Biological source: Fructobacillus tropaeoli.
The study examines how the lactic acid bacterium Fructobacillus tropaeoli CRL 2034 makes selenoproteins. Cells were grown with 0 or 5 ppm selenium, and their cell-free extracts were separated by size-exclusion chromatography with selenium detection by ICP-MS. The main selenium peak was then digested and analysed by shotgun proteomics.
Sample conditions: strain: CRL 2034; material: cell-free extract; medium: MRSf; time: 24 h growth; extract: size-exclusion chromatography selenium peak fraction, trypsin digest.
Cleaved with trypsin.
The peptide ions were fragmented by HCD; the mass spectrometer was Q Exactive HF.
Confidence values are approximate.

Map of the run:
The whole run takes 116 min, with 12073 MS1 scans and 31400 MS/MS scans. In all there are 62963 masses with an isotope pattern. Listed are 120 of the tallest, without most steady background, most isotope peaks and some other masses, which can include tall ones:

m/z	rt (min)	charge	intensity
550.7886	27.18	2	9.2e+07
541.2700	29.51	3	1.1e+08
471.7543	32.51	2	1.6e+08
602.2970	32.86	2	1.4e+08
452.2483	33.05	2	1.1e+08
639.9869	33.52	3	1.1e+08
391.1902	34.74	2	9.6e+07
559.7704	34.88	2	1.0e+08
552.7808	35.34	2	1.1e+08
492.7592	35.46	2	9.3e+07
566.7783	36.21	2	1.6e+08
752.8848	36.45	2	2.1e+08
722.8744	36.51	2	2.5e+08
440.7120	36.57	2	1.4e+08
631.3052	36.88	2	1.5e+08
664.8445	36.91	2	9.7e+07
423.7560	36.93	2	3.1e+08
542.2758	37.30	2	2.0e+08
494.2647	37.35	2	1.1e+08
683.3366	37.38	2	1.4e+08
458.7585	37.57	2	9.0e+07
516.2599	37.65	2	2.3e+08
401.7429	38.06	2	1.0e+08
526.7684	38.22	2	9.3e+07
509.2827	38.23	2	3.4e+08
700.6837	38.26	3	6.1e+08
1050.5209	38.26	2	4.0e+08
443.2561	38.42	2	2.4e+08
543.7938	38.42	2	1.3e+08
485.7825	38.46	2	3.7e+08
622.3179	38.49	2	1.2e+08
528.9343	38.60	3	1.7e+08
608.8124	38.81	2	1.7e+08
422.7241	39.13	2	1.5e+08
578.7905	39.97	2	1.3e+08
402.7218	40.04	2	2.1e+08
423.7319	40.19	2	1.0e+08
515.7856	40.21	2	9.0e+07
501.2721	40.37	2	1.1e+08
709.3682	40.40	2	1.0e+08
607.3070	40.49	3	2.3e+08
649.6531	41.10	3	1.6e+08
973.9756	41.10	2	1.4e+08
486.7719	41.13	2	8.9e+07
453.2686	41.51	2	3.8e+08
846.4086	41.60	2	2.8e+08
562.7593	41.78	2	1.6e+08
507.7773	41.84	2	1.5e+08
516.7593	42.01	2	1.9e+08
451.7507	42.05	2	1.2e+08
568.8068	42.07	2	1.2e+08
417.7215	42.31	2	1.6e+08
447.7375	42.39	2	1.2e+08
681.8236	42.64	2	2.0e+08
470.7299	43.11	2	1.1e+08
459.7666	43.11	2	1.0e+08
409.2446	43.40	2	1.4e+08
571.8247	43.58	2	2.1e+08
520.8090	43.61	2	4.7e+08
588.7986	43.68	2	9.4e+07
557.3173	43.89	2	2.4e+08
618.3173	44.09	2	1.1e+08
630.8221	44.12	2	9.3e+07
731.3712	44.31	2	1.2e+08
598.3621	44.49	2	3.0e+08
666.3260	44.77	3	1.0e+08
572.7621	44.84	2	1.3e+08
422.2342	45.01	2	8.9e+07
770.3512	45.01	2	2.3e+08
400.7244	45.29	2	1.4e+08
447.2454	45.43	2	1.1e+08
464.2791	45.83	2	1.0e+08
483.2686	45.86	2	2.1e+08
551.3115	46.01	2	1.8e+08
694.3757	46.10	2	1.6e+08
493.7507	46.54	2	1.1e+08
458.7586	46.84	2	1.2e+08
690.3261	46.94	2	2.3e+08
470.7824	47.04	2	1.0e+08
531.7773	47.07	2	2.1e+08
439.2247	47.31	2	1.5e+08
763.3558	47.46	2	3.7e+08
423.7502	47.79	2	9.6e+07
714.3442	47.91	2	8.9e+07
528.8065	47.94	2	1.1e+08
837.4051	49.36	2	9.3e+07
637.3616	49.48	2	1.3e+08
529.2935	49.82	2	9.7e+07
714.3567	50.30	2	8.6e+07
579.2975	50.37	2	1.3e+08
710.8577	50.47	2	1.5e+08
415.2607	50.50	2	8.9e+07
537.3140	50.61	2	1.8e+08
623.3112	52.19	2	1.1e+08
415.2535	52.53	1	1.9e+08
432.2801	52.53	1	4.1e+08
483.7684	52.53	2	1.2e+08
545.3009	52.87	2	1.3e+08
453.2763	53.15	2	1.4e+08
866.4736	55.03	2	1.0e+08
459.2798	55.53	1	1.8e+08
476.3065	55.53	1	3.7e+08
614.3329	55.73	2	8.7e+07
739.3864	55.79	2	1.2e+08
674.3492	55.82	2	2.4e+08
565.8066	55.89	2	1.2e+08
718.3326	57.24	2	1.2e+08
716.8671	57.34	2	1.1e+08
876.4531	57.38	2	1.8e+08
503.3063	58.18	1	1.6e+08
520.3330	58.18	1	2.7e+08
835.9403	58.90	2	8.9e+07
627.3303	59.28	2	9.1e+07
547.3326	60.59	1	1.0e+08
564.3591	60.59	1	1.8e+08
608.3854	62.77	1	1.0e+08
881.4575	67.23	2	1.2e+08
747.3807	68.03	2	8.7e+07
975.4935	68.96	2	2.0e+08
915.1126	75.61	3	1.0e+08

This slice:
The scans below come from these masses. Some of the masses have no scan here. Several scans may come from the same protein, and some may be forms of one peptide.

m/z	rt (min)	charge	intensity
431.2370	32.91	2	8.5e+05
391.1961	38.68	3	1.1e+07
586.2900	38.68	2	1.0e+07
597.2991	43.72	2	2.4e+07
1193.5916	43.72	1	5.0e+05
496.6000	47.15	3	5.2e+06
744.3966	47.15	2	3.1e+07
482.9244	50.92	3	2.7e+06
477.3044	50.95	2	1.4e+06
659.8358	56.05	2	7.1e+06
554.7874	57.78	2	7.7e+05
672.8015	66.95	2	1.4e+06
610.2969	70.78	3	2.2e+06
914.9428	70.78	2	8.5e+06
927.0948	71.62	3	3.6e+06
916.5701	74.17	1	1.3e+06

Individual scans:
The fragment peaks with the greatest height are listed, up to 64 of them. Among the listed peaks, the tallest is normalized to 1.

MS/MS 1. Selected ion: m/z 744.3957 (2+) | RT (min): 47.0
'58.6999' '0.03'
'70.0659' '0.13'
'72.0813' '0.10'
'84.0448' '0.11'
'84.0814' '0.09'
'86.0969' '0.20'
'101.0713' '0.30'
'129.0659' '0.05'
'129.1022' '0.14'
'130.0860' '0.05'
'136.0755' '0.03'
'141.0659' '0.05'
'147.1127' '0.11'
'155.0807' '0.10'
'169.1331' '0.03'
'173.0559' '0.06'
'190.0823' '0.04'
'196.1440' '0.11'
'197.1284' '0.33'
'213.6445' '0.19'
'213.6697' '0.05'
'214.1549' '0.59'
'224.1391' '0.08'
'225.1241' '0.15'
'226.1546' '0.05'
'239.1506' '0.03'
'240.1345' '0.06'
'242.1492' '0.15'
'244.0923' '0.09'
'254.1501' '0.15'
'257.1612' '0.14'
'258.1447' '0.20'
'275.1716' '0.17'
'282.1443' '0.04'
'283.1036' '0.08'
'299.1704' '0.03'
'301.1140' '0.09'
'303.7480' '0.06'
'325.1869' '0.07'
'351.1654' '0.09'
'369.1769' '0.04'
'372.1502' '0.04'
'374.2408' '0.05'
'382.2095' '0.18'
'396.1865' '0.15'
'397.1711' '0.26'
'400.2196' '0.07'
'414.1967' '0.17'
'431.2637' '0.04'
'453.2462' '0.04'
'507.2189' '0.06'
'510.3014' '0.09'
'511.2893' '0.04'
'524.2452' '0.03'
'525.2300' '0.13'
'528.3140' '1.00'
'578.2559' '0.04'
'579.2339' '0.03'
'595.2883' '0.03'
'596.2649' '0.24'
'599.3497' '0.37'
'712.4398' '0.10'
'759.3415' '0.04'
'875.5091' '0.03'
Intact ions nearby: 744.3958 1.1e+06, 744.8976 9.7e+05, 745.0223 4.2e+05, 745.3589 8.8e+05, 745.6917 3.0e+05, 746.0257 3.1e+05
What each peak is: [(147.1127, "y1"), (275.1716, "y2"), (374.2408, "y3"), (431.2637, "y4"), (528.3140, "y5"), (599.3497, "y6"), (712.4398, "y7"), (875.5091, "y8"), (242.1492, "b2"), (299.1704, "b3"), (414.1967, "b4"), (129.1022, "y1-18"), (130.0860, "y1-17"), (257.1612, "y2-18"), (258.1447, "y2-17"), (511.2893, "y5-17"), (224.1391, "b2-18"), (225.1241, "b2-17"), (282.1443, "b3-17"), (396.1865, "b4-18"), (397.1711, "b4-17"), (524.2452, "b5-18"), (525.2300, "b5-17"), (595.2883, "b6-18"), (596.2649, "b6-17"), (759.3415, "b7-17"), (101.0713, "a1"), (214.1549, "a2"), (155.0807, "int. PG"), (173.0559, "int. GD"), (244.0923, "int. DQ"), (254.1501, "int. PGV"), (301.1140, "int. GDQ"), (325.1869, "int. APGV"), (372.1502, "int. GDQA"), (382.2095, "int. PGVQ"), (70.0659, "Imm-P"), (72.0813, "Imm-V"), (84.0448, "Imm-Q-17"), (84.0814, "Imm-K-17"), (86.0969, "Imm-L/I"), (136.0755, "Imm-Y")]
Call: QLGDQAYIAPGVQK, probability 99%
From: Periplasmic component/domain (HisJ) (R53137_KAKDMLNK_01014, A0ABM9MWG8)

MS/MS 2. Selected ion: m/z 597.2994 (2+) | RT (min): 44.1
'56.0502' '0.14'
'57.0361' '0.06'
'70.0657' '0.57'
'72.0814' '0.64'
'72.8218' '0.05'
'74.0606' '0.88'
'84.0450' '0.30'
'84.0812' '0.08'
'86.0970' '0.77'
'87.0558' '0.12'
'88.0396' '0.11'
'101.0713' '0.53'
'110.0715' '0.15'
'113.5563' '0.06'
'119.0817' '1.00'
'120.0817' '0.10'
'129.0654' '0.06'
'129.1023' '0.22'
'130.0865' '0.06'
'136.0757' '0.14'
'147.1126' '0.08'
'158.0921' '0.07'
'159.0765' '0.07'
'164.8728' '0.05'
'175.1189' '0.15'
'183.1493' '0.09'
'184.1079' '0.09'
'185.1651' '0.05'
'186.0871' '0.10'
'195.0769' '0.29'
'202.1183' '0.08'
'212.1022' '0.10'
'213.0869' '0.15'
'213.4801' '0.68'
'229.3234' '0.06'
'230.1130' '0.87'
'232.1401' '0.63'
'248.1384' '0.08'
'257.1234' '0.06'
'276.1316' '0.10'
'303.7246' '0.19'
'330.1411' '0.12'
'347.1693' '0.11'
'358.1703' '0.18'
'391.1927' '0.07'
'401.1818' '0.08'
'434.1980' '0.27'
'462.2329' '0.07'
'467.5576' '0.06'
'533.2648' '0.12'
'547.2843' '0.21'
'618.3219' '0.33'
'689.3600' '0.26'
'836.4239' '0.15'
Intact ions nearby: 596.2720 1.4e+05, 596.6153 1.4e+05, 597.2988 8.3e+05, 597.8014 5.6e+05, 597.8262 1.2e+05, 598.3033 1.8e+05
What each peak is: [(175.1189, "y1"), (232.1401, "y2"), (347.1693, "y3"), (434.1980, "y4"), (547.2843, "y5"), (618.3219, "y6"), (689.3600, "y7"), (836.4239, "y8"), (230.1130, "b2"), (358.1703, "b3"), (158.0921, "y1-17"), (330.1411, "y3-17"), (212.1022, "b2-18"), (213.0869, "b2-17"), (74.0606, "a1"), (202.1183, "a2"), (248.1384, "int. QF-28"), (257.1234, "int. QQ"), (276.1316, "int. QF"), (84.0450, "Imm-Q-17"), (86.0970, "Imm-L/I"), (88.0396, "Imm-D"), (101.0713, "Imm-Q"), (120.0817, "Imm-F")]
Call: TQQFAALSDGR, probability 99%
From: Periplasmic component/domain (HisJ) (R53137_KAKDMLNK_01014, A0ABM9MWG8)

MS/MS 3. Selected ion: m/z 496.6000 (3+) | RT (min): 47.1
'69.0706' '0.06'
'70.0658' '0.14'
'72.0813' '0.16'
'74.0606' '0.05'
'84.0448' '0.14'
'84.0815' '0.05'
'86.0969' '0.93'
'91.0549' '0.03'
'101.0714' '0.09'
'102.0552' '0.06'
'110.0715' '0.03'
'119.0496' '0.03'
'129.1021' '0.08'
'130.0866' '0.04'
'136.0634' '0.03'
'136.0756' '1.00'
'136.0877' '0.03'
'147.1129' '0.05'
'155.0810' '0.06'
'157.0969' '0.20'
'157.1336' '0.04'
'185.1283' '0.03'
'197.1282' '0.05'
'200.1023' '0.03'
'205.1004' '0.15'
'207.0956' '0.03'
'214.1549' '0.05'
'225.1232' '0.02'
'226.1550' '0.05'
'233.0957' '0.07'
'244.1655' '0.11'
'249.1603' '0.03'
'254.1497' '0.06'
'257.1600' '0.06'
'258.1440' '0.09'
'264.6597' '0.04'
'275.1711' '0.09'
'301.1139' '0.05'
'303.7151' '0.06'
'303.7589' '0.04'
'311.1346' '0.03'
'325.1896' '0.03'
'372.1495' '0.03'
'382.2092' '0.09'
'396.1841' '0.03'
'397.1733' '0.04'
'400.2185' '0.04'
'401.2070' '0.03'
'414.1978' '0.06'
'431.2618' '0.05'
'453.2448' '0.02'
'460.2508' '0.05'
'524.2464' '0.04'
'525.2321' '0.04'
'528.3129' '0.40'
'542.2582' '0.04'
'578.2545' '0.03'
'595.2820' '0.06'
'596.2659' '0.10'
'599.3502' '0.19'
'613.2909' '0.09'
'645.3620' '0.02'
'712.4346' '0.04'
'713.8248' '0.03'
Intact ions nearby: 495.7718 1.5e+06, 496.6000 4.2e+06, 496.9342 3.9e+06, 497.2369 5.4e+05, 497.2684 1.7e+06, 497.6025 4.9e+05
The same neutral mass as scan 1, in a different charge state and at about the same time. Shared peaks include scan 1's b4, y1, y2, y4, y5, y6 and y7.
What each peak is: [(147.1129, "y1"), (74.0606, "y1^2"), (275.1711, "y2"), (431.2618, "y4"), (528.3129, "y5"), (264.6597, "y5^2"), (599.3502, "y6"), (712.4346, "y7"), (414.1978, "b4"), (542.2582, "b5"), (613.2909, "b6"), (129.1021, "y1-18"), (130.0866, "y1-17"), (257.1600, "y2-18"), (258.1440, "y2-17"), (225.1232, "b2-17"), (396.1841, "b4-18"), (397.1733, "b4-17"), (524.2464, "b5-18"), (525.2321, "b5-17"), (595.2820, "b6-18"), (596.2659, "b6-17"), (101.0714, "a1"), (214.1549, "a2"), (155.0810, "int. PG"), (157.0969, "int. GV"), (157.1336, "int. IA-28"), (185.1283, "int. IA"), (200.1023, "int. QA"), (254.1497, "int. PGV"), (301.1139, "int. GDQ"), (372.1495, "int. GDQA"), (382.2092, "int. PGVQ"), (70.0658, "Imm-P"), (72.0813, "Imm-V"), (84.0448, "Imm-Q-17"), (84.0815, "Imm-K-17"), (86.0969, "Imm-L/I"), (136.0756, "Imm-Y")]
Call: QLGDQAYIAPGVQK, probability 99%
From: Periplasmic component/domain (HisJ) (R53137_KAKDMLNK_01014, A0ABM9MWG8)

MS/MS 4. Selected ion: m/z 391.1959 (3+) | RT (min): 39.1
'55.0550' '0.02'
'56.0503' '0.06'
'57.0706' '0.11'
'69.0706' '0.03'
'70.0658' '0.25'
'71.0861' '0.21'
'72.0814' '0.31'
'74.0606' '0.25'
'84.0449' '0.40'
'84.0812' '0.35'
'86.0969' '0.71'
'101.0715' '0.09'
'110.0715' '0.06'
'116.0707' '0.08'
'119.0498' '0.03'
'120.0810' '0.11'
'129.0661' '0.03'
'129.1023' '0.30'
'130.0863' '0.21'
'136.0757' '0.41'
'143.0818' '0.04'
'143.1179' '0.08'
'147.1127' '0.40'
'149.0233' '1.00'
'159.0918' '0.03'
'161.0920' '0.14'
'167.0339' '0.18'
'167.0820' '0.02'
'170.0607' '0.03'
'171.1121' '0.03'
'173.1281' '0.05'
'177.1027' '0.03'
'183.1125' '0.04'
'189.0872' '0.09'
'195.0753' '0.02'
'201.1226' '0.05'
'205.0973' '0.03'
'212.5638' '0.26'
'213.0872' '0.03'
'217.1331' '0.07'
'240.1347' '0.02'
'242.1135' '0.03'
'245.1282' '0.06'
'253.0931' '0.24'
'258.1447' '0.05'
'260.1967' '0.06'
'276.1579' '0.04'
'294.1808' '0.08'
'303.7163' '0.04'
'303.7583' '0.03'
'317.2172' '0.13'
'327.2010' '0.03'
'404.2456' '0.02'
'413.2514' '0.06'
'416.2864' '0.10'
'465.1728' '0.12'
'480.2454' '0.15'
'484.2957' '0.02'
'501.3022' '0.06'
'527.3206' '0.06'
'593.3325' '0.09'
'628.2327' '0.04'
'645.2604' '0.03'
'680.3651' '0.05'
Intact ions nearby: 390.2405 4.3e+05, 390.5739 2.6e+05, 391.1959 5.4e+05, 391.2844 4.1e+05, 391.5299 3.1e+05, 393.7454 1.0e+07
What each peak is: [(147.1127, "y1"), (74.0606, "y1^2"), (260.1967, "y2"), (317.2172, "y3"), (416.2864, "y4"), (253.0931, "b2"), (465.1728, "b4"), (628.2327, "b5"), (129.1023, "y1-18"), (130.0863, "y1-17"), (527.3206, "y5-17"), (143.1179, "int. GI-28"), (171.1121, "int. GI"), (213.0872, "int. PD"), (70.0658, "Imm-P"), (72.0814, "Imm-V"), (84.0449, "Imm-Q-17"), (84.0812, "Imm-K-17"), (86.0969, "Imm-L/I"), (101.0715, "Imm-Q"), (110.0715, "Imm-H"), (136.0757, "Imm-Y")]
Call: DHPDYQVGIK, probability 99%
From: Periplasmic component/domain (HisJ) (R53137_KAKDMLNK_01014, A0ABM9MWG8)

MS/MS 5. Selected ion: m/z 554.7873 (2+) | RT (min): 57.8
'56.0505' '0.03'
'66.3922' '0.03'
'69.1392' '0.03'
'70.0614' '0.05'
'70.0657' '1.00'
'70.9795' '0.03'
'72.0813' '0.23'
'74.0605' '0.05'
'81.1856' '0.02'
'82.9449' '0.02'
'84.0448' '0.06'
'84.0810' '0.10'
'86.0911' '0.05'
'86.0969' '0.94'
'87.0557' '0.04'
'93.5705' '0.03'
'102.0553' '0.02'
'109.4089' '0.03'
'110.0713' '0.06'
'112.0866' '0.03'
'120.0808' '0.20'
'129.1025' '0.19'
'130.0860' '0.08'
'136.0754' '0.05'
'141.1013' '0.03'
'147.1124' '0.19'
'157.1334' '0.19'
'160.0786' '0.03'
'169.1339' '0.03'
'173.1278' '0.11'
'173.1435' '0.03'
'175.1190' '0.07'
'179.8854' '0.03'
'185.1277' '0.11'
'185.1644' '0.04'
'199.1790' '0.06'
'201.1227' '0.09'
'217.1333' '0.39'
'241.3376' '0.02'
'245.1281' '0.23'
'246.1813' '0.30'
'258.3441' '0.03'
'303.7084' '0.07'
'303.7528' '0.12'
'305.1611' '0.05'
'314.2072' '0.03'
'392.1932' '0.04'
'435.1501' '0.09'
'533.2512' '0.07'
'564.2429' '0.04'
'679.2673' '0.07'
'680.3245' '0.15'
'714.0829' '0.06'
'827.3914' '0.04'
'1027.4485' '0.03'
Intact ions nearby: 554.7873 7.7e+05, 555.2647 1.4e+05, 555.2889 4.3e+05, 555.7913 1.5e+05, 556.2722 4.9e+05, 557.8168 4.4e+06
What each peak is: [(147.1124, "y1"), (246.1813, "y2"), (533.2512, "y5"), (680.3245, "y6"), (827.3914, "y7"), (185.1277, "b2"), (129.1025, "y1-18"), (130.0860, "y1-17"), (157.1334, "a2"), (217.1333, "int. PF-28"), (245.1281, "int. PF"), (392.1932, "int. PFF"), (435.1501, "int. FGDD"), (564.2429, "int. PFFGD"), (679.2673, "int. PFFGDD"), (70.0657, "Imm-P"), (72.0813, "Imm-V"), (84.0810, "Imm-K-17"), (86.0969, "Imm-L/I"), (120.0808, "Imm-F")]
Call: LAPFFGDDVK, probability 99%
From: Periplasmic component/domain (HisJ) (R53137_KAKDMLNK_01014, A0ABM9MWG8)

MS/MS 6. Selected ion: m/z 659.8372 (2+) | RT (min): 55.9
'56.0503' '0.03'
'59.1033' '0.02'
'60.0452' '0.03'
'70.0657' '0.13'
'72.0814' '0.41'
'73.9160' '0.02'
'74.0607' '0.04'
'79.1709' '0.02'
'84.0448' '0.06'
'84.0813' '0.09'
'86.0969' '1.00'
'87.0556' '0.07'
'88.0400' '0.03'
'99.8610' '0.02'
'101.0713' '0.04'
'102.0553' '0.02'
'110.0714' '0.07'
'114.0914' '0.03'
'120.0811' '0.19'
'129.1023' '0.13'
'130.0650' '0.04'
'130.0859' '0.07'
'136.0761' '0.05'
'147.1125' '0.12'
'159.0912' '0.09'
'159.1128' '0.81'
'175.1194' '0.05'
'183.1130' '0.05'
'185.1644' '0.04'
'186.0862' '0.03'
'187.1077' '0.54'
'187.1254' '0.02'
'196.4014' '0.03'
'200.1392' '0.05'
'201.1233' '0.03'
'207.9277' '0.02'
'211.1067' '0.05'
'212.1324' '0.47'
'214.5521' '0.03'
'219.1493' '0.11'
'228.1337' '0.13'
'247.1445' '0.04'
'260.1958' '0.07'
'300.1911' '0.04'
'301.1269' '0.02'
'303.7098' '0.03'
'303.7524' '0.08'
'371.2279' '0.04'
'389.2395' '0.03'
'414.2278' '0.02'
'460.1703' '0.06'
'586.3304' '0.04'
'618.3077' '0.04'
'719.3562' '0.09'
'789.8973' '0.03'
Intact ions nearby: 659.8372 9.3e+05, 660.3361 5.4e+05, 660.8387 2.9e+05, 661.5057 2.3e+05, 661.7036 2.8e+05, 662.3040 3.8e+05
What each peak is: [(147.1125, "y1"), (260.1958, "y2"), (389.2395, "y3"), (618.3077, "y5"), (719.3562, "y6"), (187.1077, "b2"), (300.1911, "b3"), (129.1023, "y1-18"), (130.0859, "y1-17"), (371.2279, "y3-18"), (60.0452, "a1"), (159.1128, "a2"), (200.1392, "int. LN-28"), (228.1337, "int. LN"), (301.1269, "int. NW"), (72.0814, "Imm-V"), (74.0607, "Imm-T"), (84.0448, "Imm-E-18"), (84.0813, "Imm-K-17"), (86.0969, "Imm-L/I"), (87.0556, "Imm-N"), (88.0400, "Imm-D"), (102.0553, "Imm-E"), (159.0912, "Imm-W")]
Call: SVLNWTNDEIK, probability 99%
From: Periplasmic component/domain (HisJ) (R53137_KAKDMLNK_01014, A0ABM9MWG8)

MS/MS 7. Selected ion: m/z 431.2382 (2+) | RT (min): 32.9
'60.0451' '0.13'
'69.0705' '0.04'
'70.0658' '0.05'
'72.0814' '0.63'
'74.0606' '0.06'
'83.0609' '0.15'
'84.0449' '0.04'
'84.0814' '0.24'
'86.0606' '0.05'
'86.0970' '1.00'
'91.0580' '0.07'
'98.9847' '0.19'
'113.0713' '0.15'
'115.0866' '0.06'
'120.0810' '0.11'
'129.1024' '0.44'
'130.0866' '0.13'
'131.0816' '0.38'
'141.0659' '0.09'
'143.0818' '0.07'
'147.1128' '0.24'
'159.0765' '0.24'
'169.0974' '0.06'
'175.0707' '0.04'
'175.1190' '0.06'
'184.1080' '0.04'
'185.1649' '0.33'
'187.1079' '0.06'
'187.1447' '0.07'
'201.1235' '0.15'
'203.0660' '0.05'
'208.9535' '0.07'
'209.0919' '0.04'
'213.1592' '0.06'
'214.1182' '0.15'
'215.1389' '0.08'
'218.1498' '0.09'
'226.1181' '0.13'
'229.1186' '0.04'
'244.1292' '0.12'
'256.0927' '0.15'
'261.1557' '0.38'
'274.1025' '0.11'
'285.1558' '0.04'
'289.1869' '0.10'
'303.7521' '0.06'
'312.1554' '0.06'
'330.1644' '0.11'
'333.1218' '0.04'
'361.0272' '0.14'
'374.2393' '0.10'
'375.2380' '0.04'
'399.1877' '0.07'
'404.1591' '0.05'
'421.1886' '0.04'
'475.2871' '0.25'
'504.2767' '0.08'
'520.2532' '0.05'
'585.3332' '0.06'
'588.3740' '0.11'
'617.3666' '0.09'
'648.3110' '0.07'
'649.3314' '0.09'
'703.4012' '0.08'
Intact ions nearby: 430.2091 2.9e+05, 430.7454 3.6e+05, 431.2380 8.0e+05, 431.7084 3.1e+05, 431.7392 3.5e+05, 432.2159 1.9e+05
What each peak is: [(147.1128, "y1"), (261.1557, "y2"), (374.2393, "y3"), (475.2871, "y4"), (588.3740, "y5"), (703.4012, "y6"), (159.0765, "b2"), (274.1025, "b3"), (129.1024, "y1-18"), (130.0866, "y1-17"), (244.1292, "y2-17"), (141.0659, "b2-18"), (256.0927, "b3-18"), (131.0816, "a2"), (312.1554, "int. DIT-18"), (330.1644, "int. DIT"), (60.0451, "Imm-S"), (74.0606, "Imm-T"), (84.0814, "Imm-K-17"), (86.0970, "Imm-L/I")]
Call: ASDITINK, probability 99%
From: Periplasmic component/domain (HisJ) (R53137_KAKDMLNK_01014, A0ABM9MWG8)

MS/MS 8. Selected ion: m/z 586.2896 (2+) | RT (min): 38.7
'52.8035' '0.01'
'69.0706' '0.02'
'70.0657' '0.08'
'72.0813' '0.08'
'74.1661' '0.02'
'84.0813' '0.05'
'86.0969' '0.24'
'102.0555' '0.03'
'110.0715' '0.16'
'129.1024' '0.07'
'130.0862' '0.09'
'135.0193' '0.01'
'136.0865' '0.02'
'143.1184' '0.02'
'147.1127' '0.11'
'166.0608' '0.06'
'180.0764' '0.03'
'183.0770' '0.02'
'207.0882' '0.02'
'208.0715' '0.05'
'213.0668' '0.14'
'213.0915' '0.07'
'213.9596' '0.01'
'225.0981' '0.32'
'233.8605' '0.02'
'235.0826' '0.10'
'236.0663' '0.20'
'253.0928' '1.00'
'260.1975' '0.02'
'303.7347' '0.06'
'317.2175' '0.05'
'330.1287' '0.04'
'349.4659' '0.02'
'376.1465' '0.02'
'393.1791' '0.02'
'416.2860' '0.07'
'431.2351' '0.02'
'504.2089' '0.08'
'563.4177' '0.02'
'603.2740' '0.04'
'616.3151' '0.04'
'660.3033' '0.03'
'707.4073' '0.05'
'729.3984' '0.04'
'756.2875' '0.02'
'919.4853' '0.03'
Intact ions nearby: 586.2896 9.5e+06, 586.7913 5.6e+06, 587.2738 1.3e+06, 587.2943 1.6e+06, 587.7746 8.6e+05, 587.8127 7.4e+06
Same neutral mass as scan 4, at another charge and at about the same time. The peaks in common include scan 4's b2, y1, y2, y3 and y4.
What each peak is: [(147.1127, "y1"), (260.1975, "y2"), (317.2175, "y3"), (416.2860, "y4"), (707.4073, "y6"), (919.4853, "y8"), (253.0928, "b2"), (756.2875, "b6"), (129.1024, "y1-18"), (130.0862, "y1-17"), (235.0826, "b2-18"), (225.0981, "a2"), (376.1465, "int. PDY"), (504.2089, "int. PDYQ"), (603.2740, "int. PDYQV"), (70.0657, "Imm-P"), (72.0813, "Imm-V"), (84.0813, "Imm-K-17"), (86.0969, "Imm-L/I"), (110.0715, "Imm-H")]
Call: DHPDYQVGIK, probability 99%
From: Periplasmic component/domain (HisJ) (R53137_KAKDMLNK_01014, A0ABM9MWG8)

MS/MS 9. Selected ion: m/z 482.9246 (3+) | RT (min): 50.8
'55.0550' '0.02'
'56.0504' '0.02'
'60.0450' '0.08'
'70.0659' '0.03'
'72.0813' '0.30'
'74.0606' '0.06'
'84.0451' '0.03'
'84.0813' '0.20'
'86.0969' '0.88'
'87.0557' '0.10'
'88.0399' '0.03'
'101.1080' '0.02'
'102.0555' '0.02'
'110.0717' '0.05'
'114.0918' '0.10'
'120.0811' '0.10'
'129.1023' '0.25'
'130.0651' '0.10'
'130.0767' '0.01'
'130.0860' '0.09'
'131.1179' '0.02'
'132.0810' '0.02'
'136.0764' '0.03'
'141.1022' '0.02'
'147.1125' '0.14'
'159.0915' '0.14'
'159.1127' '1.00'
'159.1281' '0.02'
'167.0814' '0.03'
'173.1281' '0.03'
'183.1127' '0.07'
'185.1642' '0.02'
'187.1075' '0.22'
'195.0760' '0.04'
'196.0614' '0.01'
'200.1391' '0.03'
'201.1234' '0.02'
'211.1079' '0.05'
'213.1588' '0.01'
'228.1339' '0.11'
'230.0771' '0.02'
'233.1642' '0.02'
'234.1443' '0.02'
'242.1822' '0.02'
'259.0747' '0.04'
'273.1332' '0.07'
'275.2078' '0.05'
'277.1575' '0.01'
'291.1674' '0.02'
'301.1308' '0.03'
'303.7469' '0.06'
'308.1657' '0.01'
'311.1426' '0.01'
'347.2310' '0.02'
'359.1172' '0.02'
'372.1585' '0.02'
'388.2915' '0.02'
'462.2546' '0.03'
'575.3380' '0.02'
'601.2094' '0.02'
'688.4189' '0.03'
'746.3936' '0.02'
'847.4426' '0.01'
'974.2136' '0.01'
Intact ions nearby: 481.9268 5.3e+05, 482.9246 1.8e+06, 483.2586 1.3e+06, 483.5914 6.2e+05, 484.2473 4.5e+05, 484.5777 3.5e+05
Against scan 6, this peptide measures about 128.09 Da heavier. The peaks in common include scan 6's b2 and y1. Shifted by that mass: that scan's y2 to 388.2915 (y3 here), y6 to 847.4426 (y7 here).
What each peak is: [(147.1125, "y1"), (74.0606, "y1^2"), (275.2078, "y2"), (388.2915, "y3"), (847.4426, "y7"), (187.1075, "b2"), (129.1023, "y1-18"), (130.0860, "y1-17"), (60.0450, "a1"), (159.1127, "a2"), (185.1642, "int. VL-28"), (200.1391, "int. LN-28"), (213.1588, "int. VL"), (228.1339, "int. LN"), (230.0771, "int. ND"), (273.1332, "int. NW-28"), (301.1308, "int. NW"), (359.1172, "int. NDE"), (72.0813, "Imm-V"), (84.0451, "Imm-E-18"), (84.0813, "Imm-K-17"), (86.0969, "Imm-L/I"), (87.0557, "Imm-N"), (88.0399, "Imm-D"), (101.1080, "Imm-K"), (102.0555, "Imm-E"), (159.0915, "Imm-W")]
Call: SVLNWTNDEIKK, probability 99%
From: Periplasmic component/domain (HisJ) (R53137_KAKDMLNK_01014, A0ABM9MWG8)

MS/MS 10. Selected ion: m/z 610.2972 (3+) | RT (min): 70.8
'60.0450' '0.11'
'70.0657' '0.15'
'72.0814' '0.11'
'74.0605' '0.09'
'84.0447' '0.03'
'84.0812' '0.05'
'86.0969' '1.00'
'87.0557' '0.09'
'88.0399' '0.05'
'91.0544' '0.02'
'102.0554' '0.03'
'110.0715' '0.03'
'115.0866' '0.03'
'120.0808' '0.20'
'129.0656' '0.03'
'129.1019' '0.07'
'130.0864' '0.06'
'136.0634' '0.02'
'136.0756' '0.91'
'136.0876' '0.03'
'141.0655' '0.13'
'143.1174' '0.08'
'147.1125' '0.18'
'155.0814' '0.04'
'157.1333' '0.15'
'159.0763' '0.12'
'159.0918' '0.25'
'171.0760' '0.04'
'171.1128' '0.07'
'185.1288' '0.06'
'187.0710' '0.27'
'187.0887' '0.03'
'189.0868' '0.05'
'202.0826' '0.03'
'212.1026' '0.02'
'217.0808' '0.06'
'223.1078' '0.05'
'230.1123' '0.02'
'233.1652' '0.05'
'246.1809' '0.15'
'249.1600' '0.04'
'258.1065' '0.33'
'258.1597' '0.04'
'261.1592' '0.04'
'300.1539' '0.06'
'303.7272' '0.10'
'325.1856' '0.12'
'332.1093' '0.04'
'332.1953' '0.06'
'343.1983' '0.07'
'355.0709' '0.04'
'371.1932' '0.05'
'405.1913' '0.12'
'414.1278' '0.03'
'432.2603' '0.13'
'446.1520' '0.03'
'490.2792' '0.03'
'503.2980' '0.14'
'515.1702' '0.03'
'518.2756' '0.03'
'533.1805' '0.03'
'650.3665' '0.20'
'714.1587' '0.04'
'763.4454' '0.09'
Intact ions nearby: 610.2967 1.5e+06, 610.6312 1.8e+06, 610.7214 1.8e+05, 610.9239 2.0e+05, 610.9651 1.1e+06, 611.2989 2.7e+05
What each peak is: [(147.1125, "y1"), (74.0605, "y1^2"), (246.1809, "y2"), (432.2603, "y3"), (503.2980, "y4"), (650.3665, "y5"), (763.4454, "y6"), (187.0710, "b2"), (258.1065, "b3"), (371.1932, "b4"), (129.1019, "y1-18"), (130.0864, "y1-17"), (159.0763, "a2"), (230.1123, "a3"), (343.1983, "a4"), (157.1333, "int. AI-28"), (185.1288, "int. AI"), (189.0868, "int. TD-28"), (202.0826, "int. NS"), (217.0808, "int. TD"), (233.1652, "int. LF-28"), (261.1592, "int. LF"), (300.1539, "int. DAI"), (332.1093, "int. TDD"), (332.1953, "int. LFA"), (405.1913, "int. FAW"), (446.1520, "int. TDDN"), (518.2756, "int. LFAW"), (60.0450, "Imm-S"), (72.0814, "Imm-V"), (84.0812, "Imm-K-17"), (86.0969, "Imm-L/I"), (87.0557, "Imm-N"), (88.0399, "Imm-D"), (120.0808, "Imm-F"), (136.0756, "Imm-Y"), (159.0918, "Imm-W")]
Call: ADAITDDNSYLFAWVK, probability 99%
From: Periplasmic component/domain (HisJ) (R53137_KAKDMLNK_01014, A0ABM9MWG8)

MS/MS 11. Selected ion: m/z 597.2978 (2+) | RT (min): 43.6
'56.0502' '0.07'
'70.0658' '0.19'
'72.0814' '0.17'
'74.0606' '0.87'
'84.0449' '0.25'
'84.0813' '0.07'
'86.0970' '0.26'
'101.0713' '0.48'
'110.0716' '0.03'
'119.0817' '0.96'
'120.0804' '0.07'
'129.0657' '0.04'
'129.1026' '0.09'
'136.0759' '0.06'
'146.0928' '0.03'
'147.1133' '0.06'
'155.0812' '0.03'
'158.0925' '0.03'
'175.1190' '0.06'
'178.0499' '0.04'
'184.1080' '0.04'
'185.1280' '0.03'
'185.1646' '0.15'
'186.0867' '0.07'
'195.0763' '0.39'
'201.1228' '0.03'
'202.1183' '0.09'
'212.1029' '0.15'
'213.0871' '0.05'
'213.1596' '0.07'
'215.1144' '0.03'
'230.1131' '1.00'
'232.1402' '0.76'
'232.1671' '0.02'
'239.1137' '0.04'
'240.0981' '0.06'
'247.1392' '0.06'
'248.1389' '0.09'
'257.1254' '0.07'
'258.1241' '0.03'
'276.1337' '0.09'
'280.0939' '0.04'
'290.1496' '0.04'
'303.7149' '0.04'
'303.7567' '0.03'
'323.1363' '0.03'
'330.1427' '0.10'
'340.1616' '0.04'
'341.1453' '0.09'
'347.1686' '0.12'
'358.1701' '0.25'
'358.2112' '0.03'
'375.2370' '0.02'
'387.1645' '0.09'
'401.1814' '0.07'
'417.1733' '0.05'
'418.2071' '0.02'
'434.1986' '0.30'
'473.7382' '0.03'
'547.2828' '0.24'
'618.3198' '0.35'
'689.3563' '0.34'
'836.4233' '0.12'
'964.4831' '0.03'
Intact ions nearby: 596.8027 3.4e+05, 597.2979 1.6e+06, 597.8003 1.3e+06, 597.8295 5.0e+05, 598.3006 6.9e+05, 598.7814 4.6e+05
The same precursor as scan 2 and at about the same time. Recurring here: that scan's y1, y2, y3, y4, y5, y6, y7 and y8.
What each peak is: [(175.1190, "y1"), (232.1402, "y2"), (347.1686, "y3"), (434.1986, "y4"), (547.2828, "y5"), (618.3198, "y6"), (689.3563, "y7"), (836.4233, "y8"), (964.4831, "y9"), (230.1131, "b2"), (358.1701, "b3"), (158.0925, "y1-17"), (215.1144, "y2-17"), (330.1427, "y3-17"), (417.1733, "y4-17"), (473.7382, "y9-18^2"), (212.1029, "b2-18"), (213.0871, "b2-17"), (340.1616, "b3-18"), (341.1453, "b3-17"), (74.0606, "a1"), (202.1183, "a2"), (185.1280, "int. AL"), (201.1228, "int. LS"), (248.1389, "int. QF-28"), (257.1254, "int. QQ"), (276.1337, "int. QF"), (290.1496, "int. FAA"), (418.2071, "int. QFAA"), (84.0449, "Imm-Q-17"), (86.0970, "Imm-L/I"), (101.0713, "Imm-Q"), (120.0804, "Imm-F")]
Call: TQQFAALSDGR, probability 99%
From: Periplasmic component/domain (HisJ) (R53137_KAKDMLNK_01014, A0ABM9MWG8)

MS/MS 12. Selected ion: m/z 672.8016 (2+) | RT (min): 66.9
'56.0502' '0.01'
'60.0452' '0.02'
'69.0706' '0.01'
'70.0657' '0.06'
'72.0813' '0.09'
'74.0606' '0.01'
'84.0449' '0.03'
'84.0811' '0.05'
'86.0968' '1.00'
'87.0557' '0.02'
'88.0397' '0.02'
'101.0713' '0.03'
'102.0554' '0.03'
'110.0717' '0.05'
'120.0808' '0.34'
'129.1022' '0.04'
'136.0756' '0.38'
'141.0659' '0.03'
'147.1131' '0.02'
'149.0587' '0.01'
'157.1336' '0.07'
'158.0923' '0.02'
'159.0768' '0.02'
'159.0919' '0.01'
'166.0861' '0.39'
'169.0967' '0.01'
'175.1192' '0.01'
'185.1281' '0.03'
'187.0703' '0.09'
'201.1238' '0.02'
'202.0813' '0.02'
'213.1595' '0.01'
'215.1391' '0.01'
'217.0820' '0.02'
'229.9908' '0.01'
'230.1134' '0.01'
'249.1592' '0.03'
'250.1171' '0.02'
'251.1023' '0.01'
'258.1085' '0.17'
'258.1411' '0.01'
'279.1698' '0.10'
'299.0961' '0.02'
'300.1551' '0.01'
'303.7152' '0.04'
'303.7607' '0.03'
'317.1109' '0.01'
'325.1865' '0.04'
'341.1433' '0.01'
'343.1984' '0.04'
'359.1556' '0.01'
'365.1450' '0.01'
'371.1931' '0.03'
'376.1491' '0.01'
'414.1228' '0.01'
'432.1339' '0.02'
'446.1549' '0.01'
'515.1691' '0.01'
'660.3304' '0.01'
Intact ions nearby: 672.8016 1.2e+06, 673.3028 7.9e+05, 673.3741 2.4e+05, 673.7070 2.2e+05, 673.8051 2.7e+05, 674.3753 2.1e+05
What each peak is: [(166.0861, "y1"), (279.1698, "y2"), (187.0703, "b2"), (258.1085, "b3"), (371.1931, "b4"), (159.0768, "a2"), (230.1134, "a3"), (343.1984, "a4"), (157.1336, "int. AI-28"), (185.1281, "int. AI"), (202.0813, "int. NS"), (215.1391, "int. IT"), (217.0820, "int. TD"), (251.1023, "int. SY"), (299.0961, "int. DNS-18"), (300.1551, "int. DAI"), (317.1109, "int. DNS"), (365.1450, "int. NSY"), (432.1339, "int. DDNS"), (446.1549, "int. TDDN"), (60.0452, "Imm-S"), (74.0606, "Imm-T"), (86.0968, "Imm-L/I"), (87.0557, "Imm-N"), (88.0397, "Imm-D"), (120.0808, "Imm-F"), (136.0756, "Imm-Y")]
Call: ADAITDDNSYLF, probability 40%
From: Periplasmic component/domain (HisJ) (R53137_KAKDMLNK_01014, A0ABM9MWG8), if the peptide is right

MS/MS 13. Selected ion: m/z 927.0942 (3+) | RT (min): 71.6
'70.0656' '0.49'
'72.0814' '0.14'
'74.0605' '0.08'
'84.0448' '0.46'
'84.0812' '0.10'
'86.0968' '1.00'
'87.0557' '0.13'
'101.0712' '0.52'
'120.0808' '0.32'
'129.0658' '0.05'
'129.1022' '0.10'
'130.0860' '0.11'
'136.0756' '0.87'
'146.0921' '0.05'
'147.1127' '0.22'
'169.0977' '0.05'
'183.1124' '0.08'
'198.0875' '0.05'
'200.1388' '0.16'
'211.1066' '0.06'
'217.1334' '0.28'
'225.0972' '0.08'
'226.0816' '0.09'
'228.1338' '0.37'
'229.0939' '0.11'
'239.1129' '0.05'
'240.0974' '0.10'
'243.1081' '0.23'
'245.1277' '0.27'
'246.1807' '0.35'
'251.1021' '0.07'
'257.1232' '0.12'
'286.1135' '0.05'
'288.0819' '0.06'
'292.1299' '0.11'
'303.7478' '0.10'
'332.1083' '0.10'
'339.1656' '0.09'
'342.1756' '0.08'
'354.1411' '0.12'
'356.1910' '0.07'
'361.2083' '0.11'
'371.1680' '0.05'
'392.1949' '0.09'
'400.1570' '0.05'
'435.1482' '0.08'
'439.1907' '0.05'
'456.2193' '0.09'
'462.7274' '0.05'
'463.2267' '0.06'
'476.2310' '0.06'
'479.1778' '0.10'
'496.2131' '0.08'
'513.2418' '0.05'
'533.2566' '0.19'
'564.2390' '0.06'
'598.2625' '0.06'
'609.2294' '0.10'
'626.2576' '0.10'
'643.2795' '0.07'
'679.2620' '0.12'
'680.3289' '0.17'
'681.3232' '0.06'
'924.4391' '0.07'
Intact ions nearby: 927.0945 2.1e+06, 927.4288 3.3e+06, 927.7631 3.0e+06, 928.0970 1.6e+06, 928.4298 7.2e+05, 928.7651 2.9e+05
Against scan 5, the neutral mass is about 1670.70 Da heavier. The peaks in common include that scan's y1, y2, y5 and y6.
What each peak is: [(147.1127, "y1"), (74.0605, "y1^2"), (246.1807, "y2"), (361.2083, "y3"), (476.2310, "y4"), (533.2566, "y5"), (680.3289, "y6"), (924.4391, "y8"), (462.7274, "y8^2"), (228.1338, "b2"), (342.1756, "b3"), (456.2193, "b4"), (513.2418, "b5"), (129.1022, "y1-18"), (130.0860, "y1-17"), (211.1066, "b2-17"), (439.1907, "b4-17"), (496.2131, "b5-17"), (643.2795, "b6-17"), (200.1388, "a2"), (169.0977, "int. AP"), (217.1334, "int. PF-28"), (229.0939, "int. NN"), (243.1081, "int. QN"), (245.1277, "int. PF"), (257.1232, "int. QQ"), (286.1135, "int. NNG"), (288.0819, "int. GDD"), (292.1299, "int. YQ"), (332.1083, "int. TDD"), (356.1910, "int. QNL"), (371.1680, "int. QQN"), (392.1949, "int. PFF"), (400.1570, "int. NNNG"), (435.1482, "int. FGDD"), (479.1778, "int. FTDD"), (70.0656, "Imm-P"), (72.0814, "Imm-V"), (84.0448, "Imm-Q-17"), (84.0812, "Imm-K-17"), (86.0968, "Imm-L/I"), (87.0557, "Imm-N"), (101.0712, "Imm-Q"), (120.0808, "Imm-F"), (136.0756, "Imm-Y")]
Call: LNNNGFFTDDYQQNLAPFFGDDVK, probability 90%
From: Periplasmic component/domain (HisJ) (R53137_KAKDMLNK_01014, A0ABM9MWG8)

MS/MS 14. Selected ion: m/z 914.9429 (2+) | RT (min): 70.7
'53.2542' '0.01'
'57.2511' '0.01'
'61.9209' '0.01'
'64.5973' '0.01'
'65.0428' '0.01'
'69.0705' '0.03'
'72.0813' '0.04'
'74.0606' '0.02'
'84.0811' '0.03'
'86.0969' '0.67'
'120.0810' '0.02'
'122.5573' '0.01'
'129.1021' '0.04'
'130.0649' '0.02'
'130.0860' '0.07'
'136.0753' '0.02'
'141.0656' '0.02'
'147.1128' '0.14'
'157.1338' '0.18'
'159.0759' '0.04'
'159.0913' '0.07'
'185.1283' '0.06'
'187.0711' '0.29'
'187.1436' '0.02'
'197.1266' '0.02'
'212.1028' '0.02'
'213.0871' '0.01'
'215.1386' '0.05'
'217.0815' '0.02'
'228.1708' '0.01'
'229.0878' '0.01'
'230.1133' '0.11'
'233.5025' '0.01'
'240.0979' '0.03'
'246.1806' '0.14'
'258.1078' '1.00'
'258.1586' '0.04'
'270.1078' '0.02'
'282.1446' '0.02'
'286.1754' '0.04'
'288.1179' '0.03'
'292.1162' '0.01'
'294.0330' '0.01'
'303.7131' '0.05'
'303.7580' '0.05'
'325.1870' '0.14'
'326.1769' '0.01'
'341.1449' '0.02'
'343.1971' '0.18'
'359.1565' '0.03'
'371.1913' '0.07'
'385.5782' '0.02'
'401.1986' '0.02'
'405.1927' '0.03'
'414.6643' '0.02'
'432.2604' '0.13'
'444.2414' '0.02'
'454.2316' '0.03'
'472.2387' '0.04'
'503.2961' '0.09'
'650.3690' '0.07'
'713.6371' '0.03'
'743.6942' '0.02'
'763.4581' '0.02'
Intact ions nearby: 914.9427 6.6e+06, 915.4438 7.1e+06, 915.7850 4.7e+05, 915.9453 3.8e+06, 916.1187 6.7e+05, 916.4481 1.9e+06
The same neutral mass as scan 10, in a different charge state and at about the same time. Shared peaks include that scan's b2, b3, b4, y1, y2, y3, y4 and y5.
What each peak is: [(147.1128, "y1"), (246.1806, "y2"), (432.2604, "y3"), (503.2961, "y4"), (650.3690, "y5"), (187.0711, "b2"), (258.1078, "b3"), (371.1913, "b4"), (472.2387, "b5"), (129.1021, "y1-18"), (130.0860, "y1-17"), (228.1708, "y2-18"), (240.0979, "b3-18"), (454.2316, "b5-18"), (159.0759, "a2"), (230.1133, "a3"), (343.1971, "a4"), (444.2414, "a5"), (157.1338, "int. AI-28"), (185.1283, "int. AI"), (187.1436, "int. IT-28"), (197.1266, "int. IT-18"), (215.1386, "int. IT"), (217.0815, "int. TD"), (286.1754, "int. AIT"), (405.1927, "int. FAW"), (72.0813, "Imm-V"), (74.0606, "Imm-T"), (84.0811, "Imm-K-17"), (86.0969, "Imm-L/I"), (120.0810, "Imm-F"), (136.0753, "Imm-Y"), (159.0913, "Imm-W")]
Call: ADAITDDNSYLFAWVK, probability 99%
From: Periplasmic component/domain (HisJ) (R53137_KAKDMLNK_01014, A0ABM9MWG8)

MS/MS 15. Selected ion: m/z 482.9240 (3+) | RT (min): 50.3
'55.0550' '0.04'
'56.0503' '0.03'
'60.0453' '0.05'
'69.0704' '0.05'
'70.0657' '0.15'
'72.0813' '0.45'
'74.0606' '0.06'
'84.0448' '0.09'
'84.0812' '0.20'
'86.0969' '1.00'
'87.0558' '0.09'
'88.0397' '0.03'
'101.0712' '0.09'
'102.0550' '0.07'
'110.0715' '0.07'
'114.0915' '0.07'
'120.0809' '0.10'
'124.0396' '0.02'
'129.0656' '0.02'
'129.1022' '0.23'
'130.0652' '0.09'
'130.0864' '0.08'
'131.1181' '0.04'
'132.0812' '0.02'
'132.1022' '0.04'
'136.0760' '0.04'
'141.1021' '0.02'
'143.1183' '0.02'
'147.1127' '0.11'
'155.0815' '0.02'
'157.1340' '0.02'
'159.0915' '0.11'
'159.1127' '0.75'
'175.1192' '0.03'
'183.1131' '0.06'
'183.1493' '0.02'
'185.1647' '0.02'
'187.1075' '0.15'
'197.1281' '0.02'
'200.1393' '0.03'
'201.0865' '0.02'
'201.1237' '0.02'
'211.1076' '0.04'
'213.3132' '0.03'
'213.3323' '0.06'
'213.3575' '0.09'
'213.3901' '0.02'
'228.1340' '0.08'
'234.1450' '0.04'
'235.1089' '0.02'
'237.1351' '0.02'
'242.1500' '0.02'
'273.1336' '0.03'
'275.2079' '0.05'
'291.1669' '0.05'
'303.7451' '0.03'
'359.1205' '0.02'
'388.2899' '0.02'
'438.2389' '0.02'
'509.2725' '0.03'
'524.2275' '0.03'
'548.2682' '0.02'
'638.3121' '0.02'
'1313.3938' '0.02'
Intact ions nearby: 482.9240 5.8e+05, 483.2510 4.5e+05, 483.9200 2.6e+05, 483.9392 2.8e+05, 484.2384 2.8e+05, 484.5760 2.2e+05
Same precursor as scan 9 and at about the same time. Shared peaks include that scan's b2, y1, y1^2, y2 and y3.
What each peak is: [(147.1127, "y1"), (74.0606, "y1^2"), (275.2079, "y2"), (388.2899, "y3"), (187.1075, "b2"), (129.1022, "y1-18"), (130.0864, "y1-17"), (60.0453, "a1"), (159.1127, "a2"), (200.1393, "int. LN-28"), (228.1340, "int. LN"), (359.1205, "int. NDE"), (72.0813, "Imm-V"), (84.0448, "Imm-E-18"), (84.0812, "Imm-K-17"), (86.0969, "Imm-L/I"), (87.0558, "Imm-N"), (88.0397, "Imm-D"), (102.0550, "Imm-E"), (159.0915, "Imm-W")]
Call: SVLNWTNDEIKK, probability 85%
From: Periplasmic component/domain (HisJ) (R53137_KAKDMLNK_01014, A0ABM9MWG8)

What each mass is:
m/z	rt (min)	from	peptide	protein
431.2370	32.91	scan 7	ASDITINK	Periplasmic component/domain (HisJ) (A0ABM9MWG8)
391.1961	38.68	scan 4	DHPDYQVGIK	Periplasmic component/domain (HisJ) (A0ABM9MWG8)
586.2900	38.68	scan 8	DHPDYQVGIK	Periplasmic component/domain (HisJ) (A0ABM9MWG8)
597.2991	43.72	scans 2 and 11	TQQFAALSDGR	Periplasmic component/domain (HisJ) (A0ABM9MWG8)
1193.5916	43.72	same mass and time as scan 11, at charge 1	TQQFAALSDGR	Periplasmic component/domain (HisJ) (A0ABM9MWG8)
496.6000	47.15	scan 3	QLGDQAYIAPGVQK	Periplasmic component/domain (HisJ) (A0ABM9MWG8)
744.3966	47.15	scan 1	QLGDQAYIAPGVQK	Periplasmic component/domain (HisJ) (A0ABM9MWG8)
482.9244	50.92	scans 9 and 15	SVLNWTNDEIKK	Periplasmic component/domain (HisJ) (A0ABM9MWG8)
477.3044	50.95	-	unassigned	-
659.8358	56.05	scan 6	SVLNWTNDEIK	Periplasmic component/domain (HisJ) (A0ABM9MWG8)
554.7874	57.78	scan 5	LAPFFGDDVK	Periplasmic component/domain (HisJ) (A0ABM9MWG8)
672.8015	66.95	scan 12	ADAITDDNSYLF (only a guess)	Periplasmic component/domain (HisJ) (A0ABM9MWG8), if the peptide is right
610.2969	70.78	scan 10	ADAITDDNSYLFAWVK	Periplasmic component/domain (HisJ) (A0ABM9MWG8)
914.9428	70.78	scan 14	ADAITDDNSYLFAWVK	Periplasmic component/domain (HisJ) (A0ABM9MWG8)
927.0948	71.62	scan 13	LNNNGFFTDDYQQNLAPFFGDDVK	Periplasmic component/domain (HisJ) (A0ABM9MWG8)
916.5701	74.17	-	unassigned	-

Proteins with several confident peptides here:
- Scans 1, 2, 3, 4, 5, 6, 7, 8, 9, 10, 11, 13, 14 and 15: 9 peptides of Periplasmic component/domain (HisJ) (R53137_KAKDMLNK_01014, A0ABM9MWG8). These scans cover residues 182-232 and 236-279 of its 279 residues. Scan 12 may belong here too.